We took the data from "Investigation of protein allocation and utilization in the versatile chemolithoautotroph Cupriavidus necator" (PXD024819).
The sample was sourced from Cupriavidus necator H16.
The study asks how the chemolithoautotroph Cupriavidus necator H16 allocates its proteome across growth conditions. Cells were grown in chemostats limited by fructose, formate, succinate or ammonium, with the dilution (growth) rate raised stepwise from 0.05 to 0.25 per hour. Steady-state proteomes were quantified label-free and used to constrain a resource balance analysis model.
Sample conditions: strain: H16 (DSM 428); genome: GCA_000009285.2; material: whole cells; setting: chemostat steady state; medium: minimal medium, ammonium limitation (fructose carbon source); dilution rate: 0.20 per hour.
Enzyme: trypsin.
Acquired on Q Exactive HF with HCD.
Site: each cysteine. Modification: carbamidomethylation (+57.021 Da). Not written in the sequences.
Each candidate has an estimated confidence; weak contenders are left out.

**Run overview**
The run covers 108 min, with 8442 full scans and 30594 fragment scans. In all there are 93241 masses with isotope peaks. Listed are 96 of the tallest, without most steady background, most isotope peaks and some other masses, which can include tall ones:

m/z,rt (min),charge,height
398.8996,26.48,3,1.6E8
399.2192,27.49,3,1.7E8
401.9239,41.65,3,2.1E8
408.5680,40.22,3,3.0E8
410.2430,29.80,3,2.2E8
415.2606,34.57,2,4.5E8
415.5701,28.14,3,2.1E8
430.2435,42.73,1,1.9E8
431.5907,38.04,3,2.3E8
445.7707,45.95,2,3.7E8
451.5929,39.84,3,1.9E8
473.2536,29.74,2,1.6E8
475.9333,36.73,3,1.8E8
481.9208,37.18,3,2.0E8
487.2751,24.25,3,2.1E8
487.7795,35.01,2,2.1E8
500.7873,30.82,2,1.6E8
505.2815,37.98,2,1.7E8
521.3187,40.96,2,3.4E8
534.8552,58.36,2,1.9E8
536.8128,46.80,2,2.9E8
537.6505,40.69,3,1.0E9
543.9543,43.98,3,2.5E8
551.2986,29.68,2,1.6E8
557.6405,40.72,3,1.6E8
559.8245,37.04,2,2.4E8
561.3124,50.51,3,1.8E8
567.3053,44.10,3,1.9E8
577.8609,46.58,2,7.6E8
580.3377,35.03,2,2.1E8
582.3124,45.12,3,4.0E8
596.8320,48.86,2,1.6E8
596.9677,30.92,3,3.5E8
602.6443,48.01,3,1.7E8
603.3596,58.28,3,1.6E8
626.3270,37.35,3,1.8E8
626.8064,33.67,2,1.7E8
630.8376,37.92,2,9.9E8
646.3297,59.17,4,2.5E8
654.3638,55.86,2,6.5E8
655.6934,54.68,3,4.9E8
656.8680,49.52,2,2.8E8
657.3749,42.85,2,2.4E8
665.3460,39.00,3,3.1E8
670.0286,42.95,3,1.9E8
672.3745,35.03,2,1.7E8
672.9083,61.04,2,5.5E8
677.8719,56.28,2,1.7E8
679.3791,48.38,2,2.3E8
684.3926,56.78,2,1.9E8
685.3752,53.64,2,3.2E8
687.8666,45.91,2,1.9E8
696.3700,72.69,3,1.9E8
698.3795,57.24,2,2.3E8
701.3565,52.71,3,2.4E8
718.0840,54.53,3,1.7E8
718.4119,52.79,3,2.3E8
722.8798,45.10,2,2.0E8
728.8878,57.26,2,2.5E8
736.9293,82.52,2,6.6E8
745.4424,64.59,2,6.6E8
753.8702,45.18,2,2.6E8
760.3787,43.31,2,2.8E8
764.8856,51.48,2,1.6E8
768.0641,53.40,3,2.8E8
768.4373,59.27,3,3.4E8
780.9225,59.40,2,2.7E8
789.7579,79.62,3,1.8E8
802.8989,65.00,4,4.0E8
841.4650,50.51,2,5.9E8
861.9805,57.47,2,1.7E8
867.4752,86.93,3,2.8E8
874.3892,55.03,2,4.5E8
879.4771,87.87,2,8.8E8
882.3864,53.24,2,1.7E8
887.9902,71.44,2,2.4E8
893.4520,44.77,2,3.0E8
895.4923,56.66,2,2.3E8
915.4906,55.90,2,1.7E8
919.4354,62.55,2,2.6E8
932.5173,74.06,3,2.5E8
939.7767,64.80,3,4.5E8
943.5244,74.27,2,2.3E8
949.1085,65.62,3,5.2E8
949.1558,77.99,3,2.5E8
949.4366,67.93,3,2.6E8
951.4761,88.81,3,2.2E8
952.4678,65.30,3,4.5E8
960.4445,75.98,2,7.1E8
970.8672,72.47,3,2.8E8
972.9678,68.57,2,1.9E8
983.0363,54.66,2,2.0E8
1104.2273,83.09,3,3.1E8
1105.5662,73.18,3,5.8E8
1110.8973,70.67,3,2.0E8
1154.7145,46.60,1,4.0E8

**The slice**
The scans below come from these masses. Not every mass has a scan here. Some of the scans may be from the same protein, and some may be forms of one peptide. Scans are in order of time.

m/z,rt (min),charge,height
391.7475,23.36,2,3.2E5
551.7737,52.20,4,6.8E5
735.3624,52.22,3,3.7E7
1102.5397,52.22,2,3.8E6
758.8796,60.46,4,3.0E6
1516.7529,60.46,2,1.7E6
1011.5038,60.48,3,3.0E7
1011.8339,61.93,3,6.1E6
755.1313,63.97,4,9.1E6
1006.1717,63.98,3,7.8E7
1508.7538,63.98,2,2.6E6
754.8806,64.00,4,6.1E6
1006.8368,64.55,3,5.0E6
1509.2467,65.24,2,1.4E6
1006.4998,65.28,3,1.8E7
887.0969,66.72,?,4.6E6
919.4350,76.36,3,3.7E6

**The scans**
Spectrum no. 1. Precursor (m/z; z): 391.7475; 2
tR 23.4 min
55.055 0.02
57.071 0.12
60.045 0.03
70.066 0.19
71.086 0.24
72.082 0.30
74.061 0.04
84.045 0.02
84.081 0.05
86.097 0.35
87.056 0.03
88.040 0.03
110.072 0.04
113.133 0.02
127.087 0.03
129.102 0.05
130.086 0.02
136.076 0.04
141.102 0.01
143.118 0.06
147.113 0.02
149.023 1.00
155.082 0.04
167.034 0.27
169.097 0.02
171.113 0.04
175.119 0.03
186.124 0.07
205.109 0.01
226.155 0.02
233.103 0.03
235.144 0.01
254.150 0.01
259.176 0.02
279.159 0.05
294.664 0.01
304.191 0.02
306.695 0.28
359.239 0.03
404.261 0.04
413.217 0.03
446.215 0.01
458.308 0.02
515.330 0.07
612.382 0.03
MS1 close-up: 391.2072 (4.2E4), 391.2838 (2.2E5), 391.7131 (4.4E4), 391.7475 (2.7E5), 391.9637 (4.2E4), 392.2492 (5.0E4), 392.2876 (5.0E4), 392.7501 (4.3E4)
Ranked matches:
1. VAPGVIAR (high, 99%)
From: ATP synthase subunit alpha (atpA, Q0K5M5)
Peaks accounted for: 70.07 -> Imm-P | 72.08 -> Imm-V | 86.10 -> Imm-L/I | 143.12 -> a2 | 171.11 -> b2 | 175.12 -> y1 | 254.15 -> int PGV | 306.70 -> y6(2+) | 359.24 -> y3 | 458.31 -> y4 | 515.33 -> y5 | 612.38 -> y6

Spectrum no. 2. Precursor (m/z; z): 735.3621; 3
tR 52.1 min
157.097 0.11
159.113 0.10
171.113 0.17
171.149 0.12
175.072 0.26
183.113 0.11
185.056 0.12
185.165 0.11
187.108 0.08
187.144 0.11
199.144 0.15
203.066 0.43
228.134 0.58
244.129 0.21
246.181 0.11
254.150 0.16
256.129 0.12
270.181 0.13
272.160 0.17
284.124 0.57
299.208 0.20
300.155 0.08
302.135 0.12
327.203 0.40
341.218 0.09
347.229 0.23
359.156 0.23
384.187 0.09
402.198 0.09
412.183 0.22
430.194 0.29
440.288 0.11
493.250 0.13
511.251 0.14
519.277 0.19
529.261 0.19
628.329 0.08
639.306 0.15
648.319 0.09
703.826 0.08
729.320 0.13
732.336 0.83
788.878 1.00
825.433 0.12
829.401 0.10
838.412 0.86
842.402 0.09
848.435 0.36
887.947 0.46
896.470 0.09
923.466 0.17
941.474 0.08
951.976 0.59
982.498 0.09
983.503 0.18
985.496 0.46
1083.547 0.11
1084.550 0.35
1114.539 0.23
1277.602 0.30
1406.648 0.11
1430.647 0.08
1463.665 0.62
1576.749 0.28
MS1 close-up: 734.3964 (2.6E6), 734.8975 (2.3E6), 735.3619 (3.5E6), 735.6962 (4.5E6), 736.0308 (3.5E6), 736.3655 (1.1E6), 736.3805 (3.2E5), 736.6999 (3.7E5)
Ranked matches:
1. DSVGAVVLGEYEHISEGDTVK (high, 99%)
From: ATP synthase subunit alpha (atpA, Q0K5M5)
Peaks accounted for: 157.10 -> int VG | 159.11 -> int SV-28 | 171.11 -> int AV | 171.15 -> int VV-28 | 175.07 -> a2 | 185.06 -> b2-18 | 187.11 -> int SV | 199.14 -> int VV | 203.07 -> b2 | 228.13 -> int VGA | 244.13 -> int SVG | 246.18 -> y2 | 270.18 -> int AVV | 284.12 -> b3-18 | 300.16 -> int LGE | 302.14 -> b3 | 327.20 -> int VGAV | 347.23 -> y3 | 359.16 -> b4 | 402.20 -> a5 | 412.18 -> b5-18 | 430.19 -> b5 | 493.25 -> y9(2+) | 511.25 -> b6-18 | 519.28 -> y5 | 529.26 -> b6 | 628.33 -> b7 | 639.31 -> y11(2+) | 648.32 -> y6 | 703.83 -> y12(2+) | 732.34 -> y13(2+) | 788.88 -> y14(2+) | 829.40 -> y15-18(2+) | 838.41 -> y15(2+) | 848.44 -> y8 | 887.95 -> y16(2+) | 923.47 -> y17(2+) | 951.98 -> y18(2+) | 985.50 -> y9 | 1114.54 -> y10 | 1277.60 -> y11 | 1406.65 -> y12 | 1463.67 -> y13 | 1576.75 -> y14

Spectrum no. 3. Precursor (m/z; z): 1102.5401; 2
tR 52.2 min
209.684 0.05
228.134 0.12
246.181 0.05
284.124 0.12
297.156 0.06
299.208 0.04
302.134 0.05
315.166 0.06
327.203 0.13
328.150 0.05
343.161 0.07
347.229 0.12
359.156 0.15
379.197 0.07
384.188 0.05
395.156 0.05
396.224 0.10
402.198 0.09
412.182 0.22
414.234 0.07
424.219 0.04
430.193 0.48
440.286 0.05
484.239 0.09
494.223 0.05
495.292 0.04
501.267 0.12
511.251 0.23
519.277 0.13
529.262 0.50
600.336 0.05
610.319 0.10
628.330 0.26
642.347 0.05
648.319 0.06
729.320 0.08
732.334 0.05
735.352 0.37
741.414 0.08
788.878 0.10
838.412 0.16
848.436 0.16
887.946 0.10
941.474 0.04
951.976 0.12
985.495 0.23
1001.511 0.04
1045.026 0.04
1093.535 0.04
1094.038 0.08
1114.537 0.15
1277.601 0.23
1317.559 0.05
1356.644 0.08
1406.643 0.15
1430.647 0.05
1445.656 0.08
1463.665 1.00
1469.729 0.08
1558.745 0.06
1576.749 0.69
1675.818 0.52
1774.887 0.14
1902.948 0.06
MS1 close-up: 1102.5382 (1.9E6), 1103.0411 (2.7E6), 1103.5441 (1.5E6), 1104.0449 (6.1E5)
The same neutral mass as scan 2, at another charge and at about the same time. The peaks in common include that scan's y12, y13, y13(2+), y14, y14(2+), y15(2+), y16(2+) and y18(2+).
Ranked matches:
1. DSVGAVVLGEYEHISEGDTVK (high, 99%)
From: ATP synthase subunit alpha (atpA, Q0K5M5)
Peaks accounted for: 228.13 -> int VGA | 246.18 -> y2 | 284.12 -> b3-18 | 302.13 -> b3 | 315.17 -> int SVGA | 327.20 -> int VGAV | 347.23 -> y3 | 359.16 -> b4 | 402.20 -> a5 | 412.18 -> b5-18 | 430.19 -> b5 | 501.27 -> y5-18 | 511.25 -> b6-18 | 519.28 -> y5 | 529.26 -> b6 | 600.34 -> a7 | 610.32 -> b7-18 | 628.33 -> b7 | 648.32 -> y6 | 732.33 -> y13(2+) | 735.35 -> y7 | 741.41 -> b8 | 788.88 -> y14(2+) | 838.41 -> y15(2+) | 848.44 -> y8 | 887.95 -> y16(2+) | 951.98 -> y18(2+) | 985.50 -> y9 | 1001.51 -> y19(2+) | 1045.03 -> y20(2+) | 1093.54 -> precursor-18(2+) | 1094.04 -> precursor-18(2+) isotope | 1114.54 -> y10 | 1277.60 -> y11 | 1356.64 -> b13 | 1406.64 -> y12 | 1445.66 -> y13-18 | 1463.67 -> y13 | 1469.73 -> b14 | 1558.75 -> y14-18 | 1576.75 -> y14 | 1675.82 -> y15 | 1774.89 -> y16 | 1902.95 -> y18

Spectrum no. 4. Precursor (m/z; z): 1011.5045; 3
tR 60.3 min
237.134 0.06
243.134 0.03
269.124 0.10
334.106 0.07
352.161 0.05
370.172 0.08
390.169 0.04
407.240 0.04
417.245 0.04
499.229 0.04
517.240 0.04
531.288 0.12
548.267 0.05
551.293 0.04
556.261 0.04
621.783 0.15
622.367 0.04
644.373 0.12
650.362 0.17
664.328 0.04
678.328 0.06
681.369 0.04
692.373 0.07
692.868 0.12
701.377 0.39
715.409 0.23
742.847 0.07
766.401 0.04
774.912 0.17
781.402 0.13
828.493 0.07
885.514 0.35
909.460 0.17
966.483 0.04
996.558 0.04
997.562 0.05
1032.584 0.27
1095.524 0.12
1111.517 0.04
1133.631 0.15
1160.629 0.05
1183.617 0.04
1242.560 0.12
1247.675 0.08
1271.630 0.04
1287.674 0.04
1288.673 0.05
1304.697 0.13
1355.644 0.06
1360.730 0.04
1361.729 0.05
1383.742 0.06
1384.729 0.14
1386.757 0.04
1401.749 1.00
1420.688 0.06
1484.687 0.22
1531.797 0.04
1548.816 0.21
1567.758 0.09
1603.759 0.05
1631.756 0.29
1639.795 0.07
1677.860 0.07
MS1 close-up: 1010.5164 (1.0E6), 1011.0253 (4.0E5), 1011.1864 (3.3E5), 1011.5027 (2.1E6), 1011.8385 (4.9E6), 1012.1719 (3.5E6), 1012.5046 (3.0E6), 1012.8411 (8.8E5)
Ranked matches:
1. VHGLSGVMQGEM[+15.9949]LEFPGNTFGLALNLER (high, 99%)
From: ATP synthase subunit alpha (atpA, Q0K5M5)
Peaks accounted for: 237.13 -> b2 | 243.13 -> int LE | 269.12 -> int PGN | 334.11 -> int GEM[+15.9949] | 370.17 -> int PGNT | 390.17 -> int EM[+15.9949]L | 407.24 -> b4 | 417.25 -> y3 | 517.24 -> int PGNTF | 531.29 -> y4 | 548.27 -> b11(2+) | 551.29 -> b6 | 621.78 -> b12(2+) | 622.37 -> a7 | 644.37 -> y5 | 650.36 -> b7 | 678.33 -> b13(2+) | 692.37 -> y13-18(2+) | 692.87 -> y13-17(2+) | 701.38 -> y13(2+) | 715.41 -> y6 | 742.85 -> b14(2+) | 766.40 -> y14-17(2+) | 774.91 -> y14(2+) | 781.40 -> b8 | 828.49 -> y7 | 885.51 -> y8 | 909.46 -> b9 | 966.48 -> b10 | 1032.58 -> y9 | 1095.52 -> b11 | 1133.63 -> y10 | 1242.56 -> b12 | 1247.68 -> y11 | 1287.67 -> y12-17 | 1288.67 -> y12-17 isotope | 1304.70 -> y12 | 1355.64 -> b13 | 1383.74 -> y13-18 | 1384.73 -> y13-17 | 1401.75 -> y13 | 1420.69 -> b27-18(2+) | 1484.69 -> b14 | 1531.80 -> y14-17 | 1548.82 -> y14 | 1567.76 -> b15-64 | 1603.76 -> a15 | 1631.76 -> b15 | 1677.86 -> y15

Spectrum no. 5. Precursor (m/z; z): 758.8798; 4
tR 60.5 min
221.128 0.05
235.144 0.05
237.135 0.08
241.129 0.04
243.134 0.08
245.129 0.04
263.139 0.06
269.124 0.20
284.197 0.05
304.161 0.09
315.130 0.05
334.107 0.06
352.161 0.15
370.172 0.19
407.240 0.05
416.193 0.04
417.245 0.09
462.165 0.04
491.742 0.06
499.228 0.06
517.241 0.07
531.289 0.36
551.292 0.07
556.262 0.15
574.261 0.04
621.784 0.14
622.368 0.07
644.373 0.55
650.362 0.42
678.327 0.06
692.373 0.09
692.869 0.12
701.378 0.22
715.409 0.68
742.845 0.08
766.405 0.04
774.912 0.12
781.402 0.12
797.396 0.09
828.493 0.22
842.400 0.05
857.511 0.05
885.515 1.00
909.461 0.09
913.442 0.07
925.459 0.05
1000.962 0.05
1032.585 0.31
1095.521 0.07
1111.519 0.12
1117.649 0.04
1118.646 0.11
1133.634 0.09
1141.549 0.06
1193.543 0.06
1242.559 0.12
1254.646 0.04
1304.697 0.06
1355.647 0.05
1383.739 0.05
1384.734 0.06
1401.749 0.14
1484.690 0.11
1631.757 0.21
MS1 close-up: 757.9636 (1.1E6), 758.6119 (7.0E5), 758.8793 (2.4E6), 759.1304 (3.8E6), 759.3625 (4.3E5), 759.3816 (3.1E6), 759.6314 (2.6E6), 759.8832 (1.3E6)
The same neutral mass as scan 4, in a different charge state and at about the same time. A modification may sit on another residue here, which would move the fragments between the two sites. Recurring here: scan 4's y7, y8, y9, y10, y12, y13, y13(2+) and y14(2+).
Ranked matches:
1. VHGLSGVM[+15.9949]QGEMLEFPGNTFGLALNLER (high, 98%)
From: ATP synthase subunit alpha (atpA, Q0K5M5)
Peaks accounted for: 237.14 -> b2 | 243.13 -> int LE | 245.13 -> int ML | 269.12 -> int PGN | 304.16 -> y2 | 315.13 -> int QGE | 370.17 -> int PGNT | 407.24 -> b4 | 416.19 -> int FPGN | 417.25 -> y3 | 462.17 -> int M[+15.9949]QGE | 491.74 -> b10(2+) | 517.24 -> int PGNTF | 531.29 -> y4 | 551.29 -> b6 | 556.26 -> b11(2+) | 574.26 -> int PGNTFG | 621.78 -> b12(2+) | 622.37 -> a7 | 644.37 -> y5 | 650.36 -> b7 | 678.33 -> b13(2+) | 692.37 -> y13-18(2+) | 692.87 -> y13-17(2+) | 701.38 -> y13(2+) | 715.41 -> y6 | 742.85 -> b14(2+) | 766.41 -> y14-17(2+) | 774.91 -> y14(2+) | 797.40 -> b8 | 828.49 -> y7 | 885.52 -> y8 | 925.46 -> b9 | 1000.96 -> b19(2+) | 1032.59 -> y9 | 1111.52 -> b11 | 1133.63 -> y10 | 1242.56 -> b12 | 1304.70 -> y12 | 1355.65 -> b13 | 1383.74 -> y13-18 | 1384.73 -> y13-18 isotope | 1401.75 -> y13 | 1484.69 -> b14 | 1631.76 -> b15

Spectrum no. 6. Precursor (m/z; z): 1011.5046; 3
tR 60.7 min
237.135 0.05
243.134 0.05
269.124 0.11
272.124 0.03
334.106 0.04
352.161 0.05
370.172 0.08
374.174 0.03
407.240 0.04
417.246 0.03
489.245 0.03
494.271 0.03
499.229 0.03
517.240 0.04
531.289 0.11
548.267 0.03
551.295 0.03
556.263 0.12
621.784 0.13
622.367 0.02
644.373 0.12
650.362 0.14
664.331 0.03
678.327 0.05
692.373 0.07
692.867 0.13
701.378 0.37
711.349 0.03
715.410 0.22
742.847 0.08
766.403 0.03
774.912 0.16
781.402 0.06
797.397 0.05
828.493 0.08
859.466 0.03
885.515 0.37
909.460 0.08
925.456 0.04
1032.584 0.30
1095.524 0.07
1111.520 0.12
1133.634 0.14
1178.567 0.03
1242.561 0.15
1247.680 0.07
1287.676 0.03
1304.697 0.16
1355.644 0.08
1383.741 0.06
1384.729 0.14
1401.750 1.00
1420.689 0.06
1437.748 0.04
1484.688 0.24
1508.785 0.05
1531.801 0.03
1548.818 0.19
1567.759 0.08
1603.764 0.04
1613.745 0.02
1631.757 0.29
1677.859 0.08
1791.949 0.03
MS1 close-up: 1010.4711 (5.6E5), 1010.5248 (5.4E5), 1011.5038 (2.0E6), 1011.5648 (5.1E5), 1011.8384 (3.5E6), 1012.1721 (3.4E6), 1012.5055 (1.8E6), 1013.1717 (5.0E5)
The same precursor as scan 4 and at about the same time. A modification may sit on another residue here, which would move the fragments between the two sites. Recurring here: that scan's y10, y11, y12, y13, y13(2+), y14, y14(2+) and y15.
Ranked matches:
1. VHGLSGVM[+15.9949]QGEMLEFPGNTFGLALNLER (low, 55%)
2. VHGLSGVMQGEM[+15.9949]LEFPGNTFGLALNLER (low, 45%)
From: ATP synthase subunit alpha (atpA, Q0K5M5)
Peaks accounted for (first sequence): 237.14 -> b2 | 243.13 -> int LE | 269.12 -> int PGN | 370.17 -> int PGNT | 374.17 -> int EML | 407.24 -> b4 | 417.25 -> y3 | 494.27 -> b5 | 517.24 -> int PGNTF | 531.29 -> y4 | 551.30 -> b6 | 556.26 -> b11(2+) | 621.78 -> b12(2+) | 622.37 -> a7 | 644.37 -> y5 | 650.36 -> b7 | 678.33 -> b13(2+) | 692.37 -> y13-18(2+) | 692.87 -> y13-17(2+) | 701.38 -> y13(2+) | 715.41 -> y6 | 742.85 -> b14(2+) | 766.40 -> y14-17(2+) | 774.91 -> y14(2+) | 797.40 -> b8 | 828.49 -> y7 | 885.52 -> y8 | 925.46 -> b9 | 1032.58 -> y9 | 1111.52 -> b11 | 1133.63 -> y10 | 1178.57 -> b12-64 | 1242.56 -> b12 | 1247.68 -> y11 | 1287.68 -> y12-17 | 1304.70 -> y12 | 1355.64 -> b13 | 1383.74 -> y13-18 | 1384.73 -> y13-17 | 1401.75 -> y13 | 1420.69 -> b27-18(2+) | 1484.69 -> b14 | 1531.80 -> y14-17 | 1548.82 -> y14 | 1567.76 -> b15-64 | 1603.76 -> a15 | 1613.75 -> b15-18 | 1631.76 -> b15 | 1677.86 -> y15

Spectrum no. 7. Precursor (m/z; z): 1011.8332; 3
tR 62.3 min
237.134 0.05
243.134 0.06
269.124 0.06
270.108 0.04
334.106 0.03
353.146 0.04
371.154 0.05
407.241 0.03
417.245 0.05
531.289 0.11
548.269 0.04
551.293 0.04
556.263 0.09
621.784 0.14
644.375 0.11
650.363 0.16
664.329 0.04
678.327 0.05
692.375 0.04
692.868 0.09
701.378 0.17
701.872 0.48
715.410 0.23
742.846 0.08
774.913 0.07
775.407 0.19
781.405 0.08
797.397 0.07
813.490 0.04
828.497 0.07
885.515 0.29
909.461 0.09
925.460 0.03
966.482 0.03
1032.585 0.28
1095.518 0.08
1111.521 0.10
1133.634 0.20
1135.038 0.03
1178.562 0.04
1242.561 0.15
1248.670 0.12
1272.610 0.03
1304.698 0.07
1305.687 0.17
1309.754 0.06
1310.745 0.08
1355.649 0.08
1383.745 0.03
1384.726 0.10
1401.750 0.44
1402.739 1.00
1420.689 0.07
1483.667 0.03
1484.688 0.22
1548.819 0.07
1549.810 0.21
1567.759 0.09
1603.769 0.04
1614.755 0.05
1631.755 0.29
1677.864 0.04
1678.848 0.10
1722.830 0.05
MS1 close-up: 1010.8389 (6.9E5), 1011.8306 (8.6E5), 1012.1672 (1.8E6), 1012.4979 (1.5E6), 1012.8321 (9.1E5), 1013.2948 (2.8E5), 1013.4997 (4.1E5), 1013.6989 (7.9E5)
Relative to scan 4, this peptide measures about 0.99 Da heavier. The peaks in common include that scan's y3, y4, y5, y6, y7, y8, y9 and y10. Shifted by that mass, divided by the ion's charge: scan 4's y11 to 1248.67, y12 to 1305.69, y13 to 1402.74, y13(2+) to 701.87, y14 to 1549.81.
Ranked matches:
1. VHGLSGVMQGEM[+15.9949]LEFPGN[+0.9840]TFGLALNLER (medium, 80%)
2. VHGLSGVM[+15.9949]QGEMLEFPGN[+0.9840]TFGLALNLER (very low, 15%)
From: ATP synthase subunit alpha (atpA, Q0K5M5)
Peaks accounted for (first sequence): 237.13 -> b2 | 243.13 -> int LE | 270.11 -> int PGN[+0.9840] | 334.11 -> int GEM[+15.9949] | 371.15 -> int PGN[+0.9840]T | 407.24 -> b4 | 417.25 -> y3 | 531.29 -> y4 | 548.27 -> b11(2+) | 551.29 -> b6 | 621.78 -> b12(2+) | 644.38 -> y5 | 650.36 -> b7 | 678.33 -> b13(2+) | 692.87 -> y13-18(2+) | 701.87 -> y13(2+) | 715.41 -> y6 | 742.85 -> b14(2+) | 775.41 -> y14(2+) | 781.41 -> b8 | 828.50 -> y7 | 885.52 -> y8 | 909.46 -> b9 | 966.48 -> b10 | 1032.59 -> y9 | 1095.52 -> b11 | 1133.63 -> y10 | 1178.56 -> b12-64 | 1242.56 -> b12 | 1248.67 -> y11 | 1305.69 -> y12 | 1355.65 -> b13 | 1384.73 -> y13-18 | 1402.74 -> y13 | 1420.69 -> b14-64 | 1484.69 -> b14 | 1549.81 -> y14 | 1567.76 -> b15-64 | 1603.77 -> a15 | 1631.76 -> b15 | 1678.85 -> y15

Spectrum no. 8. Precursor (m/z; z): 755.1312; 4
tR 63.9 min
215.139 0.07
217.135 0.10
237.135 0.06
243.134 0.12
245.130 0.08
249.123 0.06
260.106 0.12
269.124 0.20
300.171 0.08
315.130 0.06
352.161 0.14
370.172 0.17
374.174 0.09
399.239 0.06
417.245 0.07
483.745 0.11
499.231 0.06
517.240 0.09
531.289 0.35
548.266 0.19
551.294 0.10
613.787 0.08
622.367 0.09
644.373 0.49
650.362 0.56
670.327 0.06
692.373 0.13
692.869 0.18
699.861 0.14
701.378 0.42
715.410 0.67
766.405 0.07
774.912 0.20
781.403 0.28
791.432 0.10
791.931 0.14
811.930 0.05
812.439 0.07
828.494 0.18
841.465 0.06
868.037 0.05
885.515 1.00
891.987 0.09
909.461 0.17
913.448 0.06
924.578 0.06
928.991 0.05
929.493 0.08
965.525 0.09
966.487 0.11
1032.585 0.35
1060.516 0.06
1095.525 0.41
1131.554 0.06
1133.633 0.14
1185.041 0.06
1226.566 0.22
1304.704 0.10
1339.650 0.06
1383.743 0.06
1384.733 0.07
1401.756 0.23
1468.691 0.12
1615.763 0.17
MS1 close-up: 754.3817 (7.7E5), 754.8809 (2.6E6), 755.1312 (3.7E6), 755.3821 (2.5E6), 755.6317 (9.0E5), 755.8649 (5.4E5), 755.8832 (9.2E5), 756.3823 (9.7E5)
Ranked matches:
1. VHGLSGVMQGEMLEFPGNTFGLALNLER picked at isotope +1 (high, 99%)
From: ATP synthase subunit alpha (atpA, Q0K5M5)
Peaks accounted for: 215.14 -> int LE-28 | 217.14 -> int ML-28 | 237.14 -> b2 | 243.13 -> int LE | 245.13 -> int ML | 249.12 -> int TF | 260.11 -> int MQ | 269.12 -> int PGN | 315.13 -> int QGE | 370.17 -> int PGNT | 374.17 -> int EML | 399.24 -> y3-18 | 417.25 -> y3 | 483.75 -> b10(2+) | 517.24 -> int PGNTF | 531.29 -> y4 | 548.27 -> b11(2+) | 551.29 -> b6 | 613.79 -> b12(2+) | 622.37 -> a7 | 644.37 -> y5 | 650.36 -> b7 | 670.33 -> b13(2+) | 692.37 -> y13-18(2+) | 692.87 -> y13-17(2+) | 701.38 -> y13(2+) | 715.41 -> y6 | 766.41 -> y14-17(2+) | 774.91 -> y14(2+) | 781.40 -> b8 | 828.49 -> y7 | 885.52 -> y8 | 909.46 -> b9 | 966.49 -> b10 | 1032.59 -> y9 | 1095.53 -> b11 | 1133.63 -> y10 | 1226.57 -> b12 | 1304.70 -> y12 | 1339.65 -> b13 | 1383.74 -> y13-18 | 1384.73 -> y13-17 | 1401.76 -> y13 | 1468.69 -> b14 | 1615.76 -> b15

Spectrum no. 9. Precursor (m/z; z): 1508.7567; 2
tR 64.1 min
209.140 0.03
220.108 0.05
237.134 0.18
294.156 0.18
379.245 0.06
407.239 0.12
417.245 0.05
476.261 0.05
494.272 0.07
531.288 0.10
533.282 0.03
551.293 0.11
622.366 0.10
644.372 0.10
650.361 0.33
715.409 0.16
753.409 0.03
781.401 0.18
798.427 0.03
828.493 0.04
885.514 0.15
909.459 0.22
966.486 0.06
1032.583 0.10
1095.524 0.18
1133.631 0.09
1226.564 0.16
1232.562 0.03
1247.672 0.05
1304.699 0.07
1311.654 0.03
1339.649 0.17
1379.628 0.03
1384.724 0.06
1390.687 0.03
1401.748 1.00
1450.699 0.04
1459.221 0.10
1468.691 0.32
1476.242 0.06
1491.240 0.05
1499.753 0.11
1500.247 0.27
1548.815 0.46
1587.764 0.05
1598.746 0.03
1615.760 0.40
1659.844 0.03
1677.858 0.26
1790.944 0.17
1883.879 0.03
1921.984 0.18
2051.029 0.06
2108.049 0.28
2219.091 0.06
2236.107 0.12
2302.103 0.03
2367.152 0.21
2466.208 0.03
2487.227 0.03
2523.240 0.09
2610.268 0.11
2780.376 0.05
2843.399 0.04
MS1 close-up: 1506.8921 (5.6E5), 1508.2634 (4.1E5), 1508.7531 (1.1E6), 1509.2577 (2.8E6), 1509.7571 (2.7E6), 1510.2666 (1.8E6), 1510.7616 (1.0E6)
Compared with scan 5, this peptide measures about 15.99 Da lighter. The peaks in common include scan 5's y5, y6, y7, y8, y9, y10, y12 and y13. Moved by the same mass: that scan's b8 to 781.40, b9 to 909.46, b11 to 1095.52, b12 to 1226.56, b13 to 1339.65.
Ranked matches:
1. VHGLSGVMQGEMLEFPGNTFGLALNLER (high, 99%)
From: ATP synthase subunit alpha (atpA, Q0K5M5)
Peaks accounted for: 209.14 -> a2 | 237.13 -> b2 | 294.16 -> b3 | 379.25 -> a4 | 407.24 -> b4 | 417.25 -> y3 | 476.26 -> b5-18 | 494.27 -> b5 | 531.29 -> y4 | 533.28 -> b6-18 | 551.29 -> b6 | 622.37 -> a7 | 644.37 -> y5 | 650.36 -> b7 | 715.41 -> y6 | 753.41 -> a8 | 781.40 -> b8 | 828.49 -> y7 | 885.51 -> y8 | 909.46 -> b9 | 966.49 -> b10 | 1032.58 -> y9 | 1095.52 -> b11 | 1133.63 -> y10 | 1226.56 -> b12 | 1247.67 -> y11 | 1304.70 -> y12 | 1311.65 -> a13 | 1339.65 -> b13 | 1384.72 -> y13-17 | 1390.69 -> y26(2+) | 1401.75 -> y13 | 1459.22 -> y27(2+) | 1468.69 -> b14 | 1499.75 -> precursor-18(2+) | 1500.25 -> precursor-17(2+) | 1548.82 -> y14 | 1587.76 -> a15 | 1598.75 -> b15-17 | 1615.76 -> b15 | 1659.84 -> y15-18 | 1677.86 -> y15 | 1790.94 -> y16 | 1883.88 -> b18 | 1921.98 -> y17 | 2051.03 -> y18 | 2108.05 -> y19 | 2219.09 -> y20-17 | 2236.11 -> y20 | 2302.10 -> b22 | 2367.15 -> y21 | 2466.21 -> y22 | 2523.24 -> y23 | 2610.27 -> y24 | 2780.38 -> y26

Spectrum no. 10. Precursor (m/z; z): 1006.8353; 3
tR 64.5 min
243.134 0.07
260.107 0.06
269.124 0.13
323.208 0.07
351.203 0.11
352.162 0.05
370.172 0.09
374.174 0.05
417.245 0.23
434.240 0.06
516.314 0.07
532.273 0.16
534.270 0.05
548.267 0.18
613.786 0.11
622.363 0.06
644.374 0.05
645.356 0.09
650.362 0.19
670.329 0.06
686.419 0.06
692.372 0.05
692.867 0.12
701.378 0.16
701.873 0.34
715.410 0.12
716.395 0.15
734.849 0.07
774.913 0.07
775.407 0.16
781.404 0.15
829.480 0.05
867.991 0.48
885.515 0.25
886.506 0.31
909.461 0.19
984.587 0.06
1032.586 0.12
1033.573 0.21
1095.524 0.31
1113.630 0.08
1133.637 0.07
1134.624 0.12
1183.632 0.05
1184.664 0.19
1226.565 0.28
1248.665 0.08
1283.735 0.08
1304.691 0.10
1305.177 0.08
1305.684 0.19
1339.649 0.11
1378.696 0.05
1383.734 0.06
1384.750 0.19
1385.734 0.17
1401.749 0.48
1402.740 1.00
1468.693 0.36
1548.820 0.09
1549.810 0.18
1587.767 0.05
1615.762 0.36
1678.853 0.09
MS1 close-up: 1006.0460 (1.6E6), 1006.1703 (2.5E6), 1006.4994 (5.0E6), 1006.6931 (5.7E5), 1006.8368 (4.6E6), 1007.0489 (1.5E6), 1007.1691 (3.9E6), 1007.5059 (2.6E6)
Ranked matches:
1. VHGLSGVMQGEMLEFPGNTFGLALN[+0.9840]LER picked at isotope +1 (fairly high, 90%)
From: ATP synthase subunit alpha (atpA, Q0K5M5)
Peaks accounted for: 243.13 -> int LE | 260.11 -> int MQ | 269.12 -> int PGN | 370.17 -> int PGNT | 374.17 -> int EML | 417.25 -> y3 | 532.27 -> y4 | 548.27 -> b11(2+) | 613.79 -> b12(2+) | 622.36 -> a7 | 645.36 -> y5 | 650.36 -> b7 | 670.33 -> b13(2+) | 692.87 -> y13-18(2+) | 701.87 -> y13(2+) | 716.40 -> y6 | 734.85 -> b14(2+) | 775.41 -> y14(2+) | 781.40 -> b8 | 829.48 -> y7 | 886.51 -> y8 | 909.46 -> b9 | 1033.57 -> y9 | 1095.52 -> b11 | 1134.62 -> y10 | 1226.57 -> b12 | 1248.67 -> y11 | 1305.68 -> y12 | 1339.65 -> b13 | 1402.74 -> y13 | 1468.69 -> b14 | 1549.81 -> y14 | 1587.77 -> a15 | 1615.76 -> b15 | 1678.85 -> y15

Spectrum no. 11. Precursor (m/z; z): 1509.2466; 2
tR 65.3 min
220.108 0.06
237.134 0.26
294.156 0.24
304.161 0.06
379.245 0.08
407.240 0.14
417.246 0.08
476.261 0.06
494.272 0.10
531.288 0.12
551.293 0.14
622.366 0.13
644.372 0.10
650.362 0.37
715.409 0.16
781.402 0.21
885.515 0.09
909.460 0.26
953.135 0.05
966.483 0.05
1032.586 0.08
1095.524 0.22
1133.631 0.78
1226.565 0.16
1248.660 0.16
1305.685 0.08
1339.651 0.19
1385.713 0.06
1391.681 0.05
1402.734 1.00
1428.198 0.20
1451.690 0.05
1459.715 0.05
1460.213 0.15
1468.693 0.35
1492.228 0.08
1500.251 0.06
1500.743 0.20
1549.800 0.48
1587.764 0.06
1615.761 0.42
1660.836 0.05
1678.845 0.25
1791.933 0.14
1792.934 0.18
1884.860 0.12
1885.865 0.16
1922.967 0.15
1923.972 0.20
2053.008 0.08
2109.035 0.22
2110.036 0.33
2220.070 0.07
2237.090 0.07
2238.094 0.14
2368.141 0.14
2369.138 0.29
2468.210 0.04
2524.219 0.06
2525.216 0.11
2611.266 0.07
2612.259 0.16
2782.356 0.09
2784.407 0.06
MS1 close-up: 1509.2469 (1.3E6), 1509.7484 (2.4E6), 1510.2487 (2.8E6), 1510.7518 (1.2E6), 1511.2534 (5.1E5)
Against scan 9, the neutral mass is about 0.98 Da heavier. Recurring here: scan 9's b15, y3, y4, y5, y6, y8, y9 and y10. Moved by the same mass: that scan's b18 to 1884.86, y11 to 1248.66, y12 to 1305.69, y13 to 1402.73, y14 to 1549.80.
Ranked matches:
1. VHGLSGVMQGEMLEFPGN[+0.9840]TFGLALNLER (high, 99%)
From: ATP synthase subunit alpha (atpA, Q0K5M5)
Peaks accounted for: 237.13 -> b2 | 294.16 -> b3 | 304.16 -> y2 | 379.25 -> a4 | 407.24 -> b4 | 417.25 -> y3 | 476.26 -> b5-18 | 494.27 -> b5 | 531.29 -> y4 | 551.29 -> b6 | 622.37 -> a7 | 644.37 -> y5 | 650.36 -> b7 | 715.41 -> y6 | 781.40 -> b8 | 885.52 -> y8 | 909.46 -> b9 | 966.48 -> b10 | 1032.59 -> y9 | 1095.52 -> b11 | 1133.63 -> y10 | 1226.57 -> b12 | 1248.66 -> y11 | 1305.69 -> y12 | 1339.65 -> b13 | 1385.71 -> y13-17 | 1402.73 -> y13 | 1459.72 -> y27(2+) | 1460.21 -> y27(2+) isotope | 1468.69 -> b14 | 1500.25 -> precursor-18(2+) | 1500.74 -> precursor-17(2+) | 1549.80 -> y14 | 1587.76 -> a15 | 1615.76 -> b15 | 1660.84 -> y15-18 | 1678.85 -> y15 | 1791.93 -> y16 | 1792.93 -> y16 isotope | 1884.86 -> b18 | 1885.87 -> b18 isotope | 1922.97 -> y17 | 1923.97 -> y17 isotope | 2109.04 -> y19 | 2110.04 -> y19 isotope | 2220.07 -> y20-17 | 2237.09 -> y20 | 2238.09 -> y20 isotope | 2368.14 -> y21 | 2369.14 -> y21 isotope | 2524.22 -> y23 | 2525.22 -> y23 isotope | 2611.27 -> y24 | 2612.26 -> y24 isotope

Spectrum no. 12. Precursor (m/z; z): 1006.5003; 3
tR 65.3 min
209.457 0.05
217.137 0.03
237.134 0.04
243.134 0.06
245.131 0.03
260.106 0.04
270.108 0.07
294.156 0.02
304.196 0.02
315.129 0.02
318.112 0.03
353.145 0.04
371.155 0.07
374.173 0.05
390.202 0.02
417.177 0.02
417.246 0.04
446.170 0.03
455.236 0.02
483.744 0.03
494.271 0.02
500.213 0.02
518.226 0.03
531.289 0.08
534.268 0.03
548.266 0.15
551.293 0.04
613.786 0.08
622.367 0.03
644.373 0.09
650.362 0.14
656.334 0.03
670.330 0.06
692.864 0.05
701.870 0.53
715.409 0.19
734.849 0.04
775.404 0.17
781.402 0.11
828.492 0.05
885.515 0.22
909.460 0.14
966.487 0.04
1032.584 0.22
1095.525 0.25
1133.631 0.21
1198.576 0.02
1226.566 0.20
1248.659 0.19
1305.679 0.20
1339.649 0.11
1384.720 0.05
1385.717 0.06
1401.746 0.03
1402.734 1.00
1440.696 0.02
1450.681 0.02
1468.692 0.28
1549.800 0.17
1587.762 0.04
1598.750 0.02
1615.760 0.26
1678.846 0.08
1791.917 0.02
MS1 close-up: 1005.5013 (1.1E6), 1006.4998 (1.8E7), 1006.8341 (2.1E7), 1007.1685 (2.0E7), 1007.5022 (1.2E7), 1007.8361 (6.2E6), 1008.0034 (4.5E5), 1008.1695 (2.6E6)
Same neutral mass as scan 11, in a different charge state and at about the same time. The peaks in common include that scan's y9, y10, y11, y12, y13, y14, y15 and y16.
Ranked matches:
1. VHGLSGVMQGEMLEFPGN[+0.9840]TFGLALNLER (high, 99%)
From: ATP synthase subunit alpha (atpA, Q0K5M5)
Peaks accounted for: 217.14 -> int ML-28 | 237.13 -> b2 | 243.13 -> int LE | 245.13 -> int ML | 260.11 -> int MQ | 270.11 -> int PGN[+0.9840] | 294.16 -> b3 | 315.13 -> int QGE | 318.11 -> int GEM | 371.16 -> int PGN[+0.9840]T | 374.17 -> int EML | 390.20 -> int LEF | 417.18 -> int FPGN[+0.9840] | 417.25 -> y3 | 446.17 -> int MQGE | 455.24 -> b9(2+) | 483.74 -> b10(2+) | 494.27 -> b5 | 518.23 -> int PGN[+0.9840]TF | 531.29 -> y4 | 548.27 -> b11(2+) | 551.29 -> b6 | 613.79 -> b12(2+) | 622.37 -> a7 | 644.37 -> y5 | 650.36 -> b7 | 670.33 -> b13(2+) | 692.86 -> y13-18(2+) | 701.87 -> y13(2+) | 715.41 -> y6 | 734.85 -> b14(2+) | 775.40 -> y14(2+) | 781.40 -> b8 | 828.49 -> y7 | 885.52 -> y8 | 909.46 -> b9 | 966.49 -> b10 | 1032.58 -> y9 | 1095.53 -> b11 | 1133.63 -> y10 | 1198.58 -> a12 | 1226.57 -> b12 | 1248.66 -> y11 | 1305.68 -> y12 | 1339.65 -> b13 | 1384.72 -> y13-18 | 1385.72 -> y13-17 | 1402.73 -> y13 | 1440.70 -> a14 | 1450.68 -> b14-18 | 1468.69 -> b14 | 1549.80 -> y14 | 1587.76 -> a15 | 1615.76 -> b15 | 1678.85 -> y15 | 1791.92 -> y16

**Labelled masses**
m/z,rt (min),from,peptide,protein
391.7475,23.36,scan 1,VAPGVIAR,atpA
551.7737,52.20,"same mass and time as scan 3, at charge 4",DSVGAVVLGEYEHISEGDTVK,atpA
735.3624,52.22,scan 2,DSVGAVVLGEYEHISEGDTVK,atpA
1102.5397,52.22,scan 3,DSVGAVVLGEYEHISEGDTVK,atpA
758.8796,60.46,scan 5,VHGLSGVM[+15.9949]QGEMLEFPGNTFGLALNLER,atpA
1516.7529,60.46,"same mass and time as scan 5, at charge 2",VHGLSGVM[+15.9949]QGEMLEFPGNTFGLALNLER,atpA
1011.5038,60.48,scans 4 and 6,VHGLSGVMQGEM[+15.9949]LEFPGNTFGLALNLER,atpA
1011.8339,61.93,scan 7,VHGLSGVMQGEM[+15.9949]LEFPGN[+0.9840]TFGLALNLER (site uncertain),atpA
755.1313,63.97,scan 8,VHGLSGVMQGEMLEFPGNTFGLALNLER picked at isotope +1,atpA
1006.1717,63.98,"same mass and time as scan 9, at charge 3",VHGLSGVMQGEMLEFPGNTFGLALNLER,atpA
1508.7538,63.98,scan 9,VHGLSGVMQGEMLEFPGNTFGLALNLER,atpA
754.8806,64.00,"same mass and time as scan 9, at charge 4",VHGLSGVMQGEMLEFPGNTFGLALNLER,atpA
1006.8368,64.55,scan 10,VHGLSGVMQGEMLEFPGNTFGLALN[+0.9840]LER picked at isotope +1,atpA
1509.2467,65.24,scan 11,VHGLSGVMQGEMLEFPGN[+0.9840]TFGLALNLER,atpA
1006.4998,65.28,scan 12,VHGLSGVMQGEMLEFPGN[+0.9840]TFGLALNLER,atpA
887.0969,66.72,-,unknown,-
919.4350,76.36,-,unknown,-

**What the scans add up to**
- Scans 1, 2, 3, 4, 5, 6, 7, 8, 9, 10, 11 and 12: 3 peptides of ATP synthase subunit alpha (atpA, Q0K5M5). These scans cover residues 41-89 and 132-139 of its 513 residues.